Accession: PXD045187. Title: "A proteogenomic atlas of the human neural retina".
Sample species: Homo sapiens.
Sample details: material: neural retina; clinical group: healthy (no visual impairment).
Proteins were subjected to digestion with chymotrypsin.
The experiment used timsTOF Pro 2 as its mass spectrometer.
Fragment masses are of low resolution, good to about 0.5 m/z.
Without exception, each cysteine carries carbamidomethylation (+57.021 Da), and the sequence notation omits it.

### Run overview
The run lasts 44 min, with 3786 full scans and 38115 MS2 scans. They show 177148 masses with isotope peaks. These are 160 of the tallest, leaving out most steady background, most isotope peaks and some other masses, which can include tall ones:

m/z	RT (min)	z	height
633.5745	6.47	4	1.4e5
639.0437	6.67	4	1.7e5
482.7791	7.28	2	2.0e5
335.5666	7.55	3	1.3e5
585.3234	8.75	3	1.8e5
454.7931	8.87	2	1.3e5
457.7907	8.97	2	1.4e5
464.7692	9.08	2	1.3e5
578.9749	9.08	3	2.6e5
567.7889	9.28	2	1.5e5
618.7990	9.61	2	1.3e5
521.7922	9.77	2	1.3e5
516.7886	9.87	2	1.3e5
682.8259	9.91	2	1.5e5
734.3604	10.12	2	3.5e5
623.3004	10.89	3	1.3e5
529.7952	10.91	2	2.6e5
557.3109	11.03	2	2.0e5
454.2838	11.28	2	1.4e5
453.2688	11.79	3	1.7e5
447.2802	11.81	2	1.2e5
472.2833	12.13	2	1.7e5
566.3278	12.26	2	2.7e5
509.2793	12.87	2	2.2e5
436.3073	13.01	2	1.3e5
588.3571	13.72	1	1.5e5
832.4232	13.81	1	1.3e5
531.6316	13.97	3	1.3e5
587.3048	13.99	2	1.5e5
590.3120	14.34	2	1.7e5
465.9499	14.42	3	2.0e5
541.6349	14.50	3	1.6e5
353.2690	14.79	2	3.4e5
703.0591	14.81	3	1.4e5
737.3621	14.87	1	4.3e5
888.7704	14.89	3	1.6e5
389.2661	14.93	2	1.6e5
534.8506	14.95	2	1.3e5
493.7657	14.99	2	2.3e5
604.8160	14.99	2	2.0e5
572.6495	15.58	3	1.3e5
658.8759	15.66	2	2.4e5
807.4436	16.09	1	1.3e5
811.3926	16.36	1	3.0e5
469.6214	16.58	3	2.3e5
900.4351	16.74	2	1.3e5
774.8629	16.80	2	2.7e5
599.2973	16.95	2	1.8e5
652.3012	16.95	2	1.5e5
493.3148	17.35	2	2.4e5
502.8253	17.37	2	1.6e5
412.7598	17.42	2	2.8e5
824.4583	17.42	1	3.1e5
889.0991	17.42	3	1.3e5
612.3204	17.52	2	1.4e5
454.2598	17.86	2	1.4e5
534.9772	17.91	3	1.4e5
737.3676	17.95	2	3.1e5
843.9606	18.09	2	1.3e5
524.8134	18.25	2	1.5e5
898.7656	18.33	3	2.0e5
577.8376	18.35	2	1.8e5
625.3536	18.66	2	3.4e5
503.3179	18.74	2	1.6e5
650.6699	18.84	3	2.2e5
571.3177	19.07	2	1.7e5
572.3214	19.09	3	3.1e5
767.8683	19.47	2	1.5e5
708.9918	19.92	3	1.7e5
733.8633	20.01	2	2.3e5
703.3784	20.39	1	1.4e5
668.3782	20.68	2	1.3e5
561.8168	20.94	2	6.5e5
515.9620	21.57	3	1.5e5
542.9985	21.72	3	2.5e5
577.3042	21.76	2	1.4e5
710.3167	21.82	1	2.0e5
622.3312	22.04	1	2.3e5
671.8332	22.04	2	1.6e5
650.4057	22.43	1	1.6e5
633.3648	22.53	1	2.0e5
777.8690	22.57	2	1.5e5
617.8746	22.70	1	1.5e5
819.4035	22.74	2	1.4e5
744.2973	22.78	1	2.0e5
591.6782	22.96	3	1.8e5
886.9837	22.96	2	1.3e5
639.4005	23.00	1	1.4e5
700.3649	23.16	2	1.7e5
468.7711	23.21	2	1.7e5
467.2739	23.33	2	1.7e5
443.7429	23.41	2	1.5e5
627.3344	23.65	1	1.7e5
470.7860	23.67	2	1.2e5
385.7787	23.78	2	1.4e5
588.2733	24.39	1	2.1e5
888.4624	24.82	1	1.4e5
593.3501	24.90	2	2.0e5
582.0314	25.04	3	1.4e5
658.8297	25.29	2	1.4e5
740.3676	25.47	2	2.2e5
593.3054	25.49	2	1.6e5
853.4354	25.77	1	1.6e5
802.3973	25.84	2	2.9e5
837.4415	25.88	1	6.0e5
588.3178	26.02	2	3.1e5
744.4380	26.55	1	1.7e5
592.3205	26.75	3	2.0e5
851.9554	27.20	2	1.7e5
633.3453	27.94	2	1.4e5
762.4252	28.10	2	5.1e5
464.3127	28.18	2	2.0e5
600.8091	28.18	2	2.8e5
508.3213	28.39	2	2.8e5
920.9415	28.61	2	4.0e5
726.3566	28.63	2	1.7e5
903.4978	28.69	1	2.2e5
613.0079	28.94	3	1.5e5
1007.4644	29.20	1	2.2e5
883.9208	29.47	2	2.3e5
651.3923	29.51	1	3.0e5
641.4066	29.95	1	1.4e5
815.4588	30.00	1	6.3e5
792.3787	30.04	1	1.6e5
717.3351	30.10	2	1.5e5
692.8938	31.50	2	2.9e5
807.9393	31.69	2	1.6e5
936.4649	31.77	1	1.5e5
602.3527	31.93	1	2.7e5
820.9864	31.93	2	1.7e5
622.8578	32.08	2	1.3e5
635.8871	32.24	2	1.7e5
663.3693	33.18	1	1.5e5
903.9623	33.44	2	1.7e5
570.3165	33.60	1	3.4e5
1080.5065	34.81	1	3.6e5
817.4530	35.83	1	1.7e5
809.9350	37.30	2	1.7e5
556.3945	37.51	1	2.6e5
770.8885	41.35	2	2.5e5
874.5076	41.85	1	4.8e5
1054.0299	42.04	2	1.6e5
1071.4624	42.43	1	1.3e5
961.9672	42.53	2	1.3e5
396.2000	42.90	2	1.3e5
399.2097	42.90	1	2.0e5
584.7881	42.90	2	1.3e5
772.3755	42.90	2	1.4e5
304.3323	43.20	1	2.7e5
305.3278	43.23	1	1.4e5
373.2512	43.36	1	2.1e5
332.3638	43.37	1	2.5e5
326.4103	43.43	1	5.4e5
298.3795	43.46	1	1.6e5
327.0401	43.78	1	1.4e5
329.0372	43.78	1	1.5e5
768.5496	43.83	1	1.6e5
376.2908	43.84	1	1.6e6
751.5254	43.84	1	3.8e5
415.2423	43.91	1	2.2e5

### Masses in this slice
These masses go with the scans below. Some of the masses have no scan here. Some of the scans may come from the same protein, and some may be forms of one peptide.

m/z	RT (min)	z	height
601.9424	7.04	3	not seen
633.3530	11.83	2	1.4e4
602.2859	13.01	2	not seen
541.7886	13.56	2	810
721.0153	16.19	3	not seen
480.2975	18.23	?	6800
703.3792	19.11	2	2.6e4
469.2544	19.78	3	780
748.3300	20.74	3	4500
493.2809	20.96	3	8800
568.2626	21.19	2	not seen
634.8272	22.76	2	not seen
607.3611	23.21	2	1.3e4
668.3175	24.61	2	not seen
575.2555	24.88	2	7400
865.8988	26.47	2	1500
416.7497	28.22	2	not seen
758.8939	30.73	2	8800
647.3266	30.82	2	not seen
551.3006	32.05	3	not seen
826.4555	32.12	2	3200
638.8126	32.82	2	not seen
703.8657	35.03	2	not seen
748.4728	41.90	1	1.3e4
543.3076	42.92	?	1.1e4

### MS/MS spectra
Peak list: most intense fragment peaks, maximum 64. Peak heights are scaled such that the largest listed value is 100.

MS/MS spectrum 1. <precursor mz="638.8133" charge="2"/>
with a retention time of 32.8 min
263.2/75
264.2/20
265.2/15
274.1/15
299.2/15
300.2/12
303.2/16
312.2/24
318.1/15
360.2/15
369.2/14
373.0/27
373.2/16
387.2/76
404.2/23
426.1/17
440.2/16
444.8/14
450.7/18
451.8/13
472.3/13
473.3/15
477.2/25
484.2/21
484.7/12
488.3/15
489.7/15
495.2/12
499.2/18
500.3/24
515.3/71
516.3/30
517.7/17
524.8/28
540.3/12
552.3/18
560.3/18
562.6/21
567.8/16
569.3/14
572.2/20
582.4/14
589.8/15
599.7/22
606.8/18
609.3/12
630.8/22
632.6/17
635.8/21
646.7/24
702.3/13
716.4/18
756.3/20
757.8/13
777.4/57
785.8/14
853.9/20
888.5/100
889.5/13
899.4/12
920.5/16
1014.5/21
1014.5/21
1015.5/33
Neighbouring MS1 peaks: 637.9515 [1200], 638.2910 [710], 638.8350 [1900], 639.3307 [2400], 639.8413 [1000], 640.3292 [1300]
First choice: SLGEIPAM[Oxidation]AQPF
Probability: 90%
Source protein: Glycogenin-1 (GYG1, P46976)
Peaks accounted for: 263.2 -> y2; 369.2 -> b4-H2O; 373.2 -> y3-H2O; 387.2 -> b4; 472.3 -> a5; 500.3 -> b5; 609.3 -> y5; 777.4 -> y7; 1014.5 -> b10

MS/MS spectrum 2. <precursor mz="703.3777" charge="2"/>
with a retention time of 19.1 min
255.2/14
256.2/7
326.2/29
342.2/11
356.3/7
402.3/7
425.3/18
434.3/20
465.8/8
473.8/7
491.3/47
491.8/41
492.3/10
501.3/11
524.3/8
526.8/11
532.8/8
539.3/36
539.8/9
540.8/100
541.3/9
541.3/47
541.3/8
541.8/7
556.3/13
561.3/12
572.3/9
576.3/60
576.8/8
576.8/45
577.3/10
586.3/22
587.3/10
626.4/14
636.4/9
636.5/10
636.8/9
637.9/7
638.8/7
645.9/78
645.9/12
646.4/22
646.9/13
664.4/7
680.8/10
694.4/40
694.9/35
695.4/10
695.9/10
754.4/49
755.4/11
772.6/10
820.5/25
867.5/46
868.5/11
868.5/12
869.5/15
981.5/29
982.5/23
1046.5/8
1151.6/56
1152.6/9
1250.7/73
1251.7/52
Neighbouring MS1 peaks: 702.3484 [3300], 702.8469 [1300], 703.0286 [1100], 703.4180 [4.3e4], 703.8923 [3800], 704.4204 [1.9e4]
First choice: DAVRGSPAINVAVH
Probability: 99%
Source protein: Transthyretin (TTR, P02766)
Peaks accounted for: 255.2 -> y2; 326.2 -> y3; 342.2 -> b7^2; 425.3 -> y4; 434.3 -> b9^2; 473.8 -> y10-H2O^2; 491.3 -> b10^2; 539.3 -> y5; 540.8 -> b11^2; 576.3 -> b12^2; 586.3 -> b6; 587.3 -> b6 M+1; 645.9 -> y13^2; 694.4 -> p-H2O^2; 754.4 -> b8; 755.4 -> b8 M+1; 820.5 -> y8; 867.5 -> b9; 868.5 -> b9 M+1; 981.5 -> b10; 982.5 -> b10 M+1; 1151.6 -> b12; 1152.6 -> b12 M+1; 1250.7 -> b13; 1251.7 -> b13 M+1

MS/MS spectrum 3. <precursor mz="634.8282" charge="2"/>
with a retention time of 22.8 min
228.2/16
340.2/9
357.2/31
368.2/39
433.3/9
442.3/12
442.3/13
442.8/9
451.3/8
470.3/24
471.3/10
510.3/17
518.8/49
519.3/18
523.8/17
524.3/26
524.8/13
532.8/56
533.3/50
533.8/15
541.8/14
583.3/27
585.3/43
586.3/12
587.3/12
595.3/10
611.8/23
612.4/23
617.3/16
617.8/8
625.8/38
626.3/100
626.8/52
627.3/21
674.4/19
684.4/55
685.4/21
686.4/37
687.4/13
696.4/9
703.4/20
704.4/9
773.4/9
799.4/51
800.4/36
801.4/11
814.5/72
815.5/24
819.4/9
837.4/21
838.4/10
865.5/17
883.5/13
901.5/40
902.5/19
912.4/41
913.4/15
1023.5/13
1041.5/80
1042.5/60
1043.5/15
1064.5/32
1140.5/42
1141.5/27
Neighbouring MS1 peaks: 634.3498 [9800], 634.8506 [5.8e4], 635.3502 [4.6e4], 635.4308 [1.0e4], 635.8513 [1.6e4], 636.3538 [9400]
First choice: KVEIDTKSYW
Probability: 85%
Next best: KVELDTKSYW - 15%
These differ only by I and L, which have the same mass.
Source protein: Transthyretin (TTR, P02766)
Peaks accounted for (first sequence): 228.2 -> b2; 340.2 -> b3-NH3; 357.2 -> b3; 368.2 -> y2; 442.3 -> a4; 451.3 -> b8^2; 470.3 -> b4; 471.3 -> b4 M+1; 532.8 -> b9^2; 583.3 -> y4; 585.3 -> b5; 586.3 -> b5 M+1; 625.8 -> p-H2O^2; 684.4 -> y5; 685.4 -> y5 M+1; 686.4 -> b6; 687.4 -> b6 M+1; 799.4 -> y6; 814.5 -> b7; 815.5 -> b7 M+1; 883.5 -> b8-H2O; 901.5 -> b8; 902.5 -> b8 M+1; 912.4 -> y7; 913.4 -> y7 M+1; 1023.5 -> y8-H2O; 1041.5 -> y8; 1042.5 -> y8 M+1; 1064.5 -> b9; 1140.5 -> y9; 1141.5 -> y9 M+1

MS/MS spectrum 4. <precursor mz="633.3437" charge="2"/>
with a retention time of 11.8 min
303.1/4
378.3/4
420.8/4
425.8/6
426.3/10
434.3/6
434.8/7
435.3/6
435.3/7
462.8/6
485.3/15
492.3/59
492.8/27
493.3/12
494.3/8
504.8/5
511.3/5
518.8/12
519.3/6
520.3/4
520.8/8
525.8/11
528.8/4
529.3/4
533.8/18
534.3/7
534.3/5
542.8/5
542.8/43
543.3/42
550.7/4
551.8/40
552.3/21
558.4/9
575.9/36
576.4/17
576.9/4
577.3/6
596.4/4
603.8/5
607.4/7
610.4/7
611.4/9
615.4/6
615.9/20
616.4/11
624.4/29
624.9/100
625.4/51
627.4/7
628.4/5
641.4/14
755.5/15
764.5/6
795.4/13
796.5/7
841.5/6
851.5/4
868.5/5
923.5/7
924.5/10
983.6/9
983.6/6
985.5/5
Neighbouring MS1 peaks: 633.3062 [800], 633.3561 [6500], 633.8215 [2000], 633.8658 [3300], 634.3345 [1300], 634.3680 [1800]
First choice: DNIKRKLDTY
Probability: 99%
Source protein: Glycogenin-1 (GYG1, P46976)
Peaks accounted for: 492.3 -> b8^2; 511.3 -> y4; 518.8 -> y8^2; 542.8 -> b9^2; 575.9 -> y9^2; 610.4 -> b5-NH3; 624.4 -> p-H2O^2; 627.4 -> b5; 755.5 -> b6; 795.4 -> y6; 796.5 -> y6 M+1; 851.5 -> b7-NH3; 868.5 -> b7; 923.5 -> y7; 983.6 -> b8

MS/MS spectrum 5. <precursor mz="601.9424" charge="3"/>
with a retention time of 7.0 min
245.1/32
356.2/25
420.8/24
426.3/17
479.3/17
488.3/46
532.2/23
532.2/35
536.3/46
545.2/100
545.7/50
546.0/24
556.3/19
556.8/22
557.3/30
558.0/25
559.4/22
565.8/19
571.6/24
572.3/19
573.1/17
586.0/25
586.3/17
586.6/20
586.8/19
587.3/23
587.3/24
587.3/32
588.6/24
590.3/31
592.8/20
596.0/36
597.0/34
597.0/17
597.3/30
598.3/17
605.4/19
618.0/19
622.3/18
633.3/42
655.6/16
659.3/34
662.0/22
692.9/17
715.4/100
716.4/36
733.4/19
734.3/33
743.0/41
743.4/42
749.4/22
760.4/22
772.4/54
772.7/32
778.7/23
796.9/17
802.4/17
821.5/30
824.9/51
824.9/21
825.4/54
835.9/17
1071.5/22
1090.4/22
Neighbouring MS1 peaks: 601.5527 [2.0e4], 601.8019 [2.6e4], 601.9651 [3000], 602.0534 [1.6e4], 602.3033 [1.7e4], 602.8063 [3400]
First choice: TTREVKPEETTCSEH
Probability: 99%
Source protein: Mitochondrial import inner membrane translocase subunit Tim9 (TIMM9, Q9Y5J7)
Peaks accounted for: 245.1 -> b4^2; 488.3 -> b4; 532.2 -> y4; 545.2 -> y9^2; 559.4 -> a5; 586.6 -> b10^2; 587.3 -> b5; 596.0 -> p-H2O^3; 633.3 -> y5; 715.4 -> b6; 716.4 -> b6 M+1; 734.3 -> y6; 760.4 -> b13^2; 824.9 -> b14^2

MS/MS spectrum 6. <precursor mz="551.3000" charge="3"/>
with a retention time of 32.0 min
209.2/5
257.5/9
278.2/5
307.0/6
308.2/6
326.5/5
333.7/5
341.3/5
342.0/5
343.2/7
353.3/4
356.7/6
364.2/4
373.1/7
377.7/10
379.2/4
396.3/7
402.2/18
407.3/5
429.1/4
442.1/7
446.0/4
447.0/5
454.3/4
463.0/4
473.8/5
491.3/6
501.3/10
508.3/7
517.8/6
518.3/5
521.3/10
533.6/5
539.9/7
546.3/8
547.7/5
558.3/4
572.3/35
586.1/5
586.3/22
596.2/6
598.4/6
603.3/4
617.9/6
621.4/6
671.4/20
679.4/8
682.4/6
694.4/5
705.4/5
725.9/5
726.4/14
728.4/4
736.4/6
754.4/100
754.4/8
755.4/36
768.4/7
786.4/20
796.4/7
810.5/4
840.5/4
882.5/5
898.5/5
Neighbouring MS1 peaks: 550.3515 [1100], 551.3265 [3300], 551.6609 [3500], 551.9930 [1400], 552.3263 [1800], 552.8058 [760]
Relative to scan 2, this peptide measures about 246.14 Da heavier. Recurring here: that scan's b6, b8 and b10^2. Shifted by that mass: that scan's y2 to 501.3 (y4 here), y3 to 572.3 (y5 here), y4 to 671.4 (y6 here).
First choice: DAVRGSPAINVAVHVF
Probability: 99%
Source protein: Transthyretin (TTR, P02766)
Peaks accounted for: 377.7 -> b8^2; 402.2 -> y3; 491.3 -> b10^2; 501.3 -> y4; 572.3 -> y5; 586.3 -> b6; 671.4 -> y6; 694.4 -> b14^2; 726.4 -> a8; 736.4 -> b8-H2O; 754.4 -> b8; 898.5 -> y8

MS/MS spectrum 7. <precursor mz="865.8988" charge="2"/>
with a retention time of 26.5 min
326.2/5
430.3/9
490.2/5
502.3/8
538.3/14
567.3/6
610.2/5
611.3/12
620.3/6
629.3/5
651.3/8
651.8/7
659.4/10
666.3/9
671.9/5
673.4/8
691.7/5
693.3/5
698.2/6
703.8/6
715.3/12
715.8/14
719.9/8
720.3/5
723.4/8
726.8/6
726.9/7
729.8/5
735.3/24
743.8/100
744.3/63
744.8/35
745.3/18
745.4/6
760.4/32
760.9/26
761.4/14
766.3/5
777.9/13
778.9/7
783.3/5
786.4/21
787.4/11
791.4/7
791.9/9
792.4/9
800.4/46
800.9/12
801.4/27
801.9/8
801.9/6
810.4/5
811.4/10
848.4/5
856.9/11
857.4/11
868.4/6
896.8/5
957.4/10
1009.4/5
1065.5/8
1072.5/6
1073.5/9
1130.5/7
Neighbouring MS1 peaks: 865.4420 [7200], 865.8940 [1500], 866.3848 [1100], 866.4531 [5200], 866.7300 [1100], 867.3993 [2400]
First choice: HLASEQGSFDGGDQGIL
Probability: 99%
Source protein: Glycogenin-1 (GYG1, P46976)
Peaks accounted for: 430.3 -> y4; 538.3 -> b5; 659.4 -> y7; 666.3 -> b6; 715.3 -> b14^2; 723.4 -> b7; 743.8 -> b15^2; 792.4 -> b8-H2O; 800.4 -> b16^2; 810.4 -> b8; 856.9 -> p-H2O^2; 957.4 -> b9; 1065.5 -> y11; 1072.5 -> b10

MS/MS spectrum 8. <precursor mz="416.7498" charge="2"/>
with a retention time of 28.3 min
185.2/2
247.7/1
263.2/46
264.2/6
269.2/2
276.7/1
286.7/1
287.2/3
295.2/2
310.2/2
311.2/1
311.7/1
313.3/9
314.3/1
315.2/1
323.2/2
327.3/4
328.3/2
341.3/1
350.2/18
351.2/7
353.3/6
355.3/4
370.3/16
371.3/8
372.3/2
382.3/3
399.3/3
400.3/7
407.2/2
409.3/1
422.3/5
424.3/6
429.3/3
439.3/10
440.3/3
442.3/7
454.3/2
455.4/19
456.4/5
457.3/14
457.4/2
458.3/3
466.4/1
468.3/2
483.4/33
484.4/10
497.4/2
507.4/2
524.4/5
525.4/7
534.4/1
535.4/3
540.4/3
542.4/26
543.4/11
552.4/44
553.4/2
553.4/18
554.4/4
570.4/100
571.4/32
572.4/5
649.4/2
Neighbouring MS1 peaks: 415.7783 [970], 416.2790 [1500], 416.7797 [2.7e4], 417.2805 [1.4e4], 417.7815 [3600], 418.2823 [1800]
First choice: KALGISPF
Probability: 85%
Source protein: Transthyretin (TTR, P02766)
Peaks accounted for: 263.2 -> y2; 295.2 -> b3-H2O; 313.3 -> b3; 350.2 -> y3; 353.3 -> b4-NH3; 370.3 -> b4; 455.4 -> a5; 483.4 -> b5; 484.4 -> b5 M+1; 542.4 -> a6; 552.4 -> b6-H2O; 570.4 -> b6; 571.4 -> b6 M+1

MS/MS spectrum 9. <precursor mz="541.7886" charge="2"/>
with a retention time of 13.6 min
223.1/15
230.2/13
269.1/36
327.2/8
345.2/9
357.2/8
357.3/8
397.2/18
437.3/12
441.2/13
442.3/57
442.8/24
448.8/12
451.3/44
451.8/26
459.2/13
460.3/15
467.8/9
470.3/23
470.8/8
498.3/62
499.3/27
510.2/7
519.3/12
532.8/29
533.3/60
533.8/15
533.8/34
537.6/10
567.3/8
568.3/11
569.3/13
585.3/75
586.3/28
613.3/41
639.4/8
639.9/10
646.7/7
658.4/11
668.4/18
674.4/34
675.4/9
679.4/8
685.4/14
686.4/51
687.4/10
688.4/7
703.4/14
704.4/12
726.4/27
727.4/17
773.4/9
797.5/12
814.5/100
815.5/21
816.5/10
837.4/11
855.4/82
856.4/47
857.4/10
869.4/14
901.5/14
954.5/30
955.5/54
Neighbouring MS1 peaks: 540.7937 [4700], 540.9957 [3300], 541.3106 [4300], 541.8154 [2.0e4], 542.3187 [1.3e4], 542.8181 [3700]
Against scan 3, the neutral mass is about 186.08 Da lighter. Shared peaks include scan 3's b3, b4, b5, b6, b7, b8 and b8^2. Shifted by that mass: scan 3's y4 to 397.2 (y3 here), y5 to 498.3 (y4 here), y6 to 613.3 (y5 here), y7 to 726.4 (y6 here), y8 to 855.4 (y7 here).
First choice: KVEIDTKSY
Probability: 85%
Next best: KVELDTKSY - 15%
These differ only by I and L, which have the same mass.
Source protein: Transthyretin (TTR, P02766)
Peaks accounted for (first sequence): 269.1 -> y2; 357.3 -> b3; 397.2 -> y3; 451.3 -> b8^2; 470.3 -> b4; 498.3 -> y4; 499.3 -> y4 M+1; 532.8 -> p-H2O^2; 567.3 -> b5-H2O; 568.3 -> b5-NH3; 585.3 -> b5; 586.3 -> b5 M+1; 613.3 -> y5; 658.4 -> a6; 668.4 -> b6-H2O; 686.4 -> b6; 687.4 -> b6 M+1; 726.4 -> y6; 797.5 -> b7-NH3; 814.5 -> b7; 815.5 -> b7 M+1; 837.4 -> y7-H2O; 855.4 -> y7; 856.4 -> y7 M+1; 901.5 -> b8; 954.5 -> y8

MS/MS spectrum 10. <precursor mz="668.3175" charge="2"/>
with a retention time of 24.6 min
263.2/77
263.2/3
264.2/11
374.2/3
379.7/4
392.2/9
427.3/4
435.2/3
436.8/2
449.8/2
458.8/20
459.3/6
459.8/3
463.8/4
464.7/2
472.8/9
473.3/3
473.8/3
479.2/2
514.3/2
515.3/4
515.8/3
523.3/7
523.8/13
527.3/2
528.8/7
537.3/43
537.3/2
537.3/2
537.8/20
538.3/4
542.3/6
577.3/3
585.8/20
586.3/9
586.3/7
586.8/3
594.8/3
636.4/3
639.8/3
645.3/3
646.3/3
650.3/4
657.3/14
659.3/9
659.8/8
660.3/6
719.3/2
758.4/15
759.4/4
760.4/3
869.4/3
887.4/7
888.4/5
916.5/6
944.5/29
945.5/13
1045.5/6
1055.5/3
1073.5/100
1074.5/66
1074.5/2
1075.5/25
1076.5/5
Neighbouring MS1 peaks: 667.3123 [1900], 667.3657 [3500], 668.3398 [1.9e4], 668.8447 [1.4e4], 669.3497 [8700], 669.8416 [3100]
First choice: RKAADDTWEPF
Probability: 99%
Source protein: Transthyretin (TTR, P02766)
Peaks accounted for: 263.2 -> y2; 374.2 -> y3-H2O; 392.2 -> y3; 427.3 -> b4; 472.8 -> b8^2; 514.3 -> a5; 537.3 -> b9^2; 542.3 -> b5; 585.8 -> b10^2; 657.3 -> b6; 659.3 -> p-H2O^2; 758.4 -> b7; 759.4 -> b7 M+1; 916.5 -> a8; 944.5 -> b8; 945.5 -> b8 M+1; 1045.5 -> a9; 1055.5 -> b9-H2O; 1073.5 -> b9; 1074.5 -> b9 M+1

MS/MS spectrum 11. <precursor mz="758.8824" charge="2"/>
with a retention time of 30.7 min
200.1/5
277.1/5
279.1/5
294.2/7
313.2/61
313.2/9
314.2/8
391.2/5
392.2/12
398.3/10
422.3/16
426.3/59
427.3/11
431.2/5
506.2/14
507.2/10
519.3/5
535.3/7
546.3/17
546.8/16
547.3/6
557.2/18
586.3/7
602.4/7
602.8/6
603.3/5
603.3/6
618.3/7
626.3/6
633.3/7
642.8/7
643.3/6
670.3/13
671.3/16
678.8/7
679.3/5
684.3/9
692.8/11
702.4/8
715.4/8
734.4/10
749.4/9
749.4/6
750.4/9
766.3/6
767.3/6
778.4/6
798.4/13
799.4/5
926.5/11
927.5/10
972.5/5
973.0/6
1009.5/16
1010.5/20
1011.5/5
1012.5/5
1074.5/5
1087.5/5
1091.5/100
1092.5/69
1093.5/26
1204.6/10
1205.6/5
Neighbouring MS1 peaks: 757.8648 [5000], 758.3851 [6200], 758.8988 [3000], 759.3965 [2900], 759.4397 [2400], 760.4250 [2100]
First choice: [Acetyl]-AAQIPESDQIKQF
Probability: 98%
Source protein: Mitochondrial import inner membrane translocase subunit Tim9 (TIMM9, Q9Y5J7)
Peaks accounted for: 277.1 -> y2-NH3; 294.2 -> y2; 313.2 -> b3; 398.3 -> a4; 422.3 -> y3; 426.3 -> b4; 427.3 -> b4 M+1; 506.2 -> b5-NH3; 535.3 -> y4; 546.3 -> y9^2; 602.8 -> y10^2; 702.4 -> y12^2; 778.4 -> y6; 1074.5 -> y9-NH3; 1091.5 -> y9; 1092.5 -> y9 M+1; 1204.6 -> y10

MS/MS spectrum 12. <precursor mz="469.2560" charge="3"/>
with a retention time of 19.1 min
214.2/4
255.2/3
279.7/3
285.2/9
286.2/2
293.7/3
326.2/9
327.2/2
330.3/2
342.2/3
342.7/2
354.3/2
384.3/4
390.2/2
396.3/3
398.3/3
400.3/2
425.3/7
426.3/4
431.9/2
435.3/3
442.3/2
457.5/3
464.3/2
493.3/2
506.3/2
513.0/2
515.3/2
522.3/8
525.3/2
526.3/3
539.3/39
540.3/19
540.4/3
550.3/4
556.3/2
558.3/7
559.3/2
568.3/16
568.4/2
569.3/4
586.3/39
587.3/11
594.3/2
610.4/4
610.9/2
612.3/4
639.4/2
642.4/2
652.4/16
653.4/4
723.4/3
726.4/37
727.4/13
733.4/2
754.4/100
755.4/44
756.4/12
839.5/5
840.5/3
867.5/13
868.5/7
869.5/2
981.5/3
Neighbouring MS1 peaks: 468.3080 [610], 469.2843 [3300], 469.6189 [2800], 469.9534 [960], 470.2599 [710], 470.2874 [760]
Same neutral mass as scan 2, at another charge and at about the same time. Recurring here: that scan's b6, b7^2, b8, b9, b10, y2, y3 and y5.
First choice: DAVRGSPAINVAVH
Probability: 99%
Source protein: Transthyretin (TTR, P02766)
Peaks accounted for: 255.2 -> y2; 293.7 -> b6^2; 326.2 -> y3; 342.2 -> b7^2; 522.3 -> y5-NH3; 539.3 -> y5; 558.3 -> a6; 568.3 -> b6-H2O; 586.3 -> b6; 587.3 -> b6 M+1; 610.4 -> y12^2; 652.4 -> y6; 653.4 -> y6 M+1; 723.4 -> y7; 754.4 -> b8; 755.4 -> b8 M+1; 867.5 -> b9; 868.5 -> b9 M+1; 981.5 -> b10

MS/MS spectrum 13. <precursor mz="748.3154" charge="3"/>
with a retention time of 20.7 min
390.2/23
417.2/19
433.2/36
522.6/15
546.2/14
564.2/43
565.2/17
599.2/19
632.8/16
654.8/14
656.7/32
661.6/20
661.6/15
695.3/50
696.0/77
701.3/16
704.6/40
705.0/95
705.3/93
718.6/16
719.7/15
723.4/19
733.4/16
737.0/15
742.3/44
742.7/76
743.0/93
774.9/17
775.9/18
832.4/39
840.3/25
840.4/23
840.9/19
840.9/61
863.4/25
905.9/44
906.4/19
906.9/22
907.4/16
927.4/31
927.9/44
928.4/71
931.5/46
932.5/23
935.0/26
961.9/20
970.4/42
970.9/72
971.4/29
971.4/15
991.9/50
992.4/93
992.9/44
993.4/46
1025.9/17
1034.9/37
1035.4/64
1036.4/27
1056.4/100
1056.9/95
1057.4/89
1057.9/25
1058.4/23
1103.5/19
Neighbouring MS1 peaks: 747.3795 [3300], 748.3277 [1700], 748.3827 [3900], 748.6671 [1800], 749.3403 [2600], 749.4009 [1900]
First choice: SSEEMMRECGDVSRAQEEL
Probability: 99%
Source protein: Transcription elongation factor A protein-like 3 (TCEAL3, Q969E4) (or a close relative)
Peaks accounted for: 390.2 -> y3; 433.2 -> b4; 546.2 -> b5-H2O; 564.2 -> b5; 565.2 -> b5 M+1; 599.2 -> b10^2; 656.7 -> b11^2; 695.3 -> b6; 705.0 -> b18^3; 742.7 -> p-H2O^3; 774.9 -> y13^2; 832.4 -> y7; 840.3 -> y14^2; 863.4 -> b15^2; 905.9 -> y15^2; 927.4 -> b16^2; 931.5 -> y8; 932.5 -> y8 M+1; 970.9 -> y16^2; 992.4 -> b17^2; 1035.4 -> y17^2; 1056.4 -> b18^2; 1103.5 -> y10

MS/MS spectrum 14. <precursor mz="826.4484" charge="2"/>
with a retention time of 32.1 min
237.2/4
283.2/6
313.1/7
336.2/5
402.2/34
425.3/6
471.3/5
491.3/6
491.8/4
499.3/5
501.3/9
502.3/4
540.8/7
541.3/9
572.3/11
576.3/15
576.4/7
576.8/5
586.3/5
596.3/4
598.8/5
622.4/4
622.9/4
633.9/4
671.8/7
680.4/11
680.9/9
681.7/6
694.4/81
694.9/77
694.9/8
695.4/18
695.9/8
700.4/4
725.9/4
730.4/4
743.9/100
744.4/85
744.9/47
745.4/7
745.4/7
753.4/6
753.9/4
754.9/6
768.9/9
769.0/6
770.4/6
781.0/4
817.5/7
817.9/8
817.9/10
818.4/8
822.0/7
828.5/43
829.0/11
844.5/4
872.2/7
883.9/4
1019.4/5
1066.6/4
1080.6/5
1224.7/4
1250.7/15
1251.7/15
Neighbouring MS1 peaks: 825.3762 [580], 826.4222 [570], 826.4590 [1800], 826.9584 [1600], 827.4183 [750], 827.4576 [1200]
Same neutral mass as scan 6, in a different charge state and at about the same time. Shared peaks include scan 6's b6, b14^2, y3, y4 and y5.
First choice: DAVRGSPAINVAVHVF
Probability: 99%
Source protein: Transthyretin (TTR, P02766)
Peaks accounted for: 402.2 -> y3; 425.3 -> b4-NH3; 471.3 -> a5; 499.3 -> b5; 501.3 -> y4; 502.3 -> y4 M+1; 572.3 -> y5; 576.3 -> b12^2; 586.3 -> b6; 694.4 -> b14^2; 743.9 -> b15^2; 768.9 -> y15^2; 817.5 -> p-H2O^2; 1066.6 -> y10; 1080.6 -> b11; 1250.7 -> b13

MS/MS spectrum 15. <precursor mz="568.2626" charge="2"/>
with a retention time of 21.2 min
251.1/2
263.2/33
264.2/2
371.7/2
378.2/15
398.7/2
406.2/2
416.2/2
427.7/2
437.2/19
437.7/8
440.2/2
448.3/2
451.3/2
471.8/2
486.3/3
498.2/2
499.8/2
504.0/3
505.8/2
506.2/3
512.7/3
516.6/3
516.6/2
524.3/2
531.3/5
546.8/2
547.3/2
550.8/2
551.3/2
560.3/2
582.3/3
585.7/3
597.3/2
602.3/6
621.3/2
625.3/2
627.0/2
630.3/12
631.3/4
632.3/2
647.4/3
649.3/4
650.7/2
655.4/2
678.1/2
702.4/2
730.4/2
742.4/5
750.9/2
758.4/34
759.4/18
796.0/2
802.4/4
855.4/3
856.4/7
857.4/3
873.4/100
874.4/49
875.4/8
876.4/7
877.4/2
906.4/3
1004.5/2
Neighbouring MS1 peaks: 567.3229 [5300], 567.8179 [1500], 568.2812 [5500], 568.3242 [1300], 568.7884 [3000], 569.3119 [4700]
First choice: MQRDVQDPF
Probability: 99%
Source protein: Transcription elongation factor A protein-like 3 (TCEAL3, Q969E4) (or a close relative)
Peaks accounted for: 263.2 -> y2; 378.2 -> y3; 416.2 -> b3; 437.2 -> b7^2; 506.2 -> y4; 531.3 -> b4; 602.3 -> a5; 630.3 -> b5; 631.3 -> b5 M+1; 702.4 -> y6-H2O; 758.4 -> b6; 759.4 -> b6 M+1; 855.4 -> b7-H2O; 856.4 -> b7-NH3; 857.4 -> b7-NH3 M+1; 873.4 -> b7; 874.4 -> b7 M+1; 1004.5 -> y8

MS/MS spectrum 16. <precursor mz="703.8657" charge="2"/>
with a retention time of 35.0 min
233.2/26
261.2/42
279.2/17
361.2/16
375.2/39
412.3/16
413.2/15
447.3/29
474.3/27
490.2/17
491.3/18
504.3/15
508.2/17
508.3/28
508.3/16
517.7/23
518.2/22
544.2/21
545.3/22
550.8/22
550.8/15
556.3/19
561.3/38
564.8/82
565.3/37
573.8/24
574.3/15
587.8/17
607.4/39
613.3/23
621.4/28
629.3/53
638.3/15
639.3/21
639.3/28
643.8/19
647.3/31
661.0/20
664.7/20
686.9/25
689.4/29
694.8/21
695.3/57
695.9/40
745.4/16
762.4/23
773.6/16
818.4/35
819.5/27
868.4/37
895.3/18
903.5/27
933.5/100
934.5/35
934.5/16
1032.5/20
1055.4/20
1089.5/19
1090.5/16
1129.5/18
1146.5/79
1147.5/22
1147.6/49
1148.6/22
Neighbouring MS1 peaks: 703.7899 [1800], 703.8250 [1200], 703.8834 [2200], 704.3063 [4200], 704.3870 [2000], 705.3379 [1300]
First choice: LFGGVDEKGPQLF
Probability: 99%
Source protein: Proteasome subunit alpha type-5 (PSMA5, P28066)
Peaks accounted for: 233.2 -> a2; 261.2 -> b2; 279.2 -> y2; 375.2 -> b4; 474.3 -> b5; 504.3 -> y4; 545.3 -> y10^2; 561.3 -> y5; 564.8 -> b11^2 or y11-H2O^2; 573.8 -> y11^2; 647.3 -> y12^2; 689.4 -> y6; 695.3 -> p-H2O^2; 818.4 -> y7; 903.5 -> b9; 933.5 -> y8; 934.5 -> y8 M+1; 1032.5 -> y9; 1089.5 -> y10; 1090.5 -> y10 M+1; 1129.5 -> y11-NH3; 1146.5 -> y11; 1147.5 -> y11 M+1

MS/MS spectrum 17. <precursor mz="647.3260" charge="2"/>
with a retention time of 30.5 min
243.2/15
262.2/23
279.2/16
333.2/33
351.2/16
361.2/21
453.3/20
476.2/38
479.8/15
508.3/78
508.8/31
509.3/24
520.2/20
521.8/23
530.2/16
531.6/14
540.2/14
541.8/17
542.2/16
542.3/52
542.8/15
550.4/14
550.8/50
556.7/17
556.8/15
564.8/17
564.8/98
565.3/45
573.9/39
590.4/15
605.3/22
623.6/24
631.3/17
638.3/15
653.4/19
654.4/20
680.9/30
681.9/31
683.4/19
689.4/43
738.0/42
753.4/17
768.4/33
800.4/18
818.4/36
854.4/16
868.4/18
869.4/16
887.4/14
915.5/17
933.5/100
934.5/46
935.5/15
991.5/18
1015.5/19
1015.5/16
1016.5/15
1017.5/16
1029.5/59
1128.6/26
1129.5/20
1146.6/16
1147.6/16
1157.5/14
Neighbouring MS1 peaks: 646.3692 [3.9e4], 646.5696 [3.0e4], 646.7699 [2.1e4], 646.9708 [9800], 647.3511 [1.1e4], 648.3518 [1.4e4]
Against scan 16, this peptide measures about 113.08 Da lighter. The peaks in common include scan 16's y2, y6, y7, y8, y11 and y11^2. Moved by the same mass: scan 16's b4 to 262.2 (b3 here), b5 to 361.2 (b4 here).
First choice: FGGVDEKGPQLF
Probability: 99%
Source protein: Proteasome subunit alpha type-5 (PSMA5, P28066)
Peaks accounted for: 262.2 -> b3; 279.2 -> y2; 333.2 -> a4; 361.2 -> b4; 476.2 -> b5; 564.8 -> b11^2 or y11-H2O^2; 573.9 -> y11^2; 605.3 -> b6; 638.3 -> p-H2O^2; 689.4 -> y6; 800.4 -> y7-H2O; 818.4 -> y7; 887.4 -> b9; 915.5 -> y8-H2O; 933.5 -> y8; 934.5 -> y8 M+1; 1015.5 -> b10; 1128.6 -> b11; 1146.6 -> y11

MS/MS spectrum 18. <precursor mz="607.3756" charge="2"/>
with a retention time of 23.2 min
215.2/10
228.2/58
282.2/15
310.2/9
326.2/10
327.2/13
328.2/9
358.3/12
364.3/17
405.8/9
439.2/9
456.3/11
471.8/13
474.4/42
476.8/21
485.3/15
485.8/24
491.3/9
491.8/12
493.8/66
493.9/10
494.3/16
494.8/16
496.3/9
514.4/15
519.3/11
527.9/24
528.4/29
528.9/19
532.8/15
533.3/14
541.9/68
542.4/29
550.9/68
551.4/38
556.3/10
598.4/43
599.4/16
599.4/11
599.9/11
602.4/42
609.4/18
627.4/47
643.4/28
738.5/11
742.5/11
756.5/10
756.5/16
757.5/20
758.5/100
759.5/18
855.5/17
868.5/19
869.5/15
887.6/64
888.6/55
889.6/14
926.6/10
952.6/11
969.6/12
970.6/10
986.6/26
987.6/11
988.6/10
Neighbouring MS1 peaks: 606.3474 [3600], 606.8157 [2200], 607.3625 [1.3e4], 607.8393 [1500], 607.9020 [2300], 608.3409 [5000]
First choice: LNVEGVKKTIL
Probability: 99%
Source protein: Aryl-hydrocarbon-interacting protein-like 1 (AIPL1, Q9NZN9)
Peaks accounted for: 228.2 -> b2; 310.2 -> b3-NH3; 327.2 -> b3; 439.2 -> b4-NH3; 456.3 -> b4; 474.4 -> y4; 493.8 -> y9^2; 496.3 -> b5-NH3; 541.9 -> b10^2 or y10-H2O^2; 550.9 -> y10^2; 598.4 -> p-H2O^2; 602.4 -> y5; 758.5 -> y7; 759.5 -> y7 M+1; 868.5 -> b8; 887.6 -> y8; 952.6 -> b9-NH3; 969.6 -> b9; 986.6 -> y9; 987.6 -> y9 M+1

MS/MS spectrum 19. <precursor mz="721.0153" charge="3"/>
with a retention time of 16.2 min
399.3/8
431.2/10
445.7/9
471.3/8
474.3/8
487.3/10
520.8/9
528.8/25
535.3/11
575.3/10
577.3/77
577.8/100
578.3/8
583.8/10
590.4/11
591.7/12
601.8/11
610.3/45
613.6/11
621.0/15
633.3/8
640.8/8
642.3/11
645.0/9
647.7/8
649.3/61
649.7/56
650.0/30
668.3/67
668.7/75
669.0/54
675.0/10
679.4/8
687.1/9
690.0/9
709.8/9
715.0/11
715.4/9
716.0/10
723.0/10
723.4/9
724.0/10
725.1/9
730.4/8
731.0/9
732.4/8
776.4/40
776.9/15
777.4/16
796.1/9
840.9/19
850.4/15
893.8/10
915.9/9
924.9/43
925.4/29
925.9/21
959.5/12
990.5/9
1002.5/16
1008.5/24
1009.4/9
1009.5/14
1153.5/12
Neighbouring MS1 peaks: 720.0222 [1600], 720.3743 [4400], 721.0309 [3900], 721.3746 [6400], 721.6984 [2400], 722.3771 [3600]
First choice: SAGPPAEPATEPPPSPGHSLQH
Probability: 90%
Source protein: Aryl-hydrocarbon-interacting protein-like 1 (AIPL1, Q9NZN9)
Peaks accounted for: 471.3 -> y9-H2O^2; 528.8 -> y10^2; 577.3 -> y11^2; 601.8 -> b13^2; 610.3 -> b7; 649.3 -> y19^3; 668.7 -> y20^3; 715.0 -> p-H2O^3; 776.4 -> y15^2; 840.9 -> y16^2; 924.9 -> y18^2; 959.5 -> y9; 990.5 -> b11-H2O; 1002.5 -> y20^2; 1008.5 -> b11; 1009.4 -> b11 M+1; 1153.5 -> y11

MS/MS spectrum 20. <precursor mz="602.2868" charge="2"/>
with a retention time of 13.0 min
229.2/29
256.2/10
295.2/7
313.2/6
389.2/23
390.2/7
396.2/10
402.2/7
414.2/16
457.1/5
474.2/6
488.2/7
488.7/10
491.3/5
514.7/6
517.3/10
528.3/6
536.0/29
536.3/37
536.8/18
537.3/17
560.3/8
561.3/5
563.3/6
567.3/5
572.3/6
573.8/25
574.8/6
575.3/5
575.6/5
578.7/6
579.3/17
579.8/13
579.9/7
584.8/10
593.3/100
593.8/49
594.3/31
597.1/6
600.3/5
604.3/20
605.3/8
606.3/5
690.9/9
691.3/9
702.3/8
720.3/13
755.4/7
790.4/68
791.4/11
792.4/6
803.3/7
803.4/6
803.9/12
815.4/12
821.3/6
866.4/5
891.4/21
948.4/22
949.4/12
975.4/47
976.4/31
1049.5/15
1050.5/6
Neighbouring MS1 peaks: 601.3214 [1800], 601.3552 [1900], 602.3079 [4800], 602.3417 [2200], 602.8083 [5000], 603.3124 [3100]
First choice: GPTGTGESKCPL
Probability: 99%
Source protein: Transthyretin (TTR, P02766)
Peaks accounted for: 229.2 -> y2; 256.2 -> b3; 295.2 -> b4-H2O; 313.2 -> b4; 389.2 -> y3; 390.2 -> y3 M+1; 396.2 -> b5-H2O; 414.2 -> b5; 517.3 -> y4; 572.3 -> a7; 573.8 -> y11^2; 593.3 -> p-H2O^2; 600.3 -> b7; 604.3 -> y5; 605.3 -> y5 M+1; 790.4 -> y7; 791.4 -> y7 M+1; 815.4 -> b9; 891.4 -> y8; 948.4 -> y9; 949.4 -> y9 M+1; 975.4 -> b10; 976.4 -> b10 M+1; 1049.5 -> y10; 1050.5 -> y10 M+1

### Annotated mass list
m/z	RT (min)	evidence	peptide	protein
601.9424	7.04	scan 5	TTREVKPEETTCSEH	TIMM9
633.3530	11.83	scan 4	DNIKRKLDTY	GYG1
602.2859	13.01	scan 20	GPTGTGESKCPL	TTR
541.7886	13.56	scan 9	KVEIDTKSY	TTR
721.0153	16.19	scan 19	SAGPPAEPATEPPPSPGHSLQH	AIPL1
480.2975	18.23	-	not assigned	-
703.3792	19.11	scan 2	DAVRGSPAINVAVH	TTR
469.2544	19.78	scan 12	DAVRGSPAINVAVH	TTR
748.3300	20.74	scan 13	SSEEMMRECGDVSRAQEEL	TCEAL3 (or a close relative)
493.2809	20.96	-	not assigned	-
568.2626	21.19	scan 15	MQRDVQDPF	TCEAL3 (or a close relative)
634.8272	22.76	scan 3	KVEIDTKSYW	TTR
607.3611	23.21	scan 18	LNVEGVKKTIL	AIPL1
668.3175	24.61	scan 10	RKAADDTWEPF	TTR
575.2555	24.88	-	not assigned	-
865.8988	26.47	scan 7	HLASEQGSFDGGDQGIL	GYG1
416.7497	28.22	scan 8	KALGISPF	TTR
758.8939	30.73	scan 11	[Acetyl]-AAQIPESDQIKQF	TIMM9
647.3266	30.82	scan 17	FGGVDEKGPQLF	PSMA5
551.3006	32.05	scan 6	DAVRGSPAINVAVHVF	TTR
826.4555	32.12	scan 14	DAVRGSPAINVAVHVF	TTR
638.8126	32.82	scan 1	SLGEIPAM[Oxidation]AQPF	GYG1
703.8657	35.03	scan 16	LFGGVDEKGPQLF	PSMA5
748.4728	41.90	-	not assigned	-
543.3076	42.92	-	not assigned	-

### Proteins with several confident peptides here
- Scans 1, 4 and 7: 3 peptides of Glycogenin-1 (GYG1, P46976). These scans cover residues 151-167, 304-315 and 339-348 of its 350 residues.
- Scans 2, 3, 6, 8, 9, 10, 12, 14 and 20: 7 peptides of Transthyretin (TTR, P02766). These scans cover residues 21-32, 38-64 and 90-107 of its 147 residues.
- Scans 5 and 11: 2 peptides of Mitochondrial import inner membrane translocase subunit Tim9 (TIMM9, Q9Y5J7). These scans cover residues 2-14 and 37-51 of its 89 residues.
- Scans 13 and 15: 2 peptides of Transcription elongation factor A protein-like 3 (TCEAL3, Q969E4). These scans cover residues 135-153 and 165-173 of its 200 residues. Each could also come from a close relative.
- Scans 16 and 17: 2 peptides of Proteasome subunit alpha type-5 (PSMA5, P28066). These scans cover residues 142-154 of its 241 residues.
- Scans 18 and 19: 2 peptides of Aryl-hydrocarbon-interacting protein-like 1 (AIPL1, Q9NZN9). These scans cover residues 7-17 and 363-384 of its 384 residues.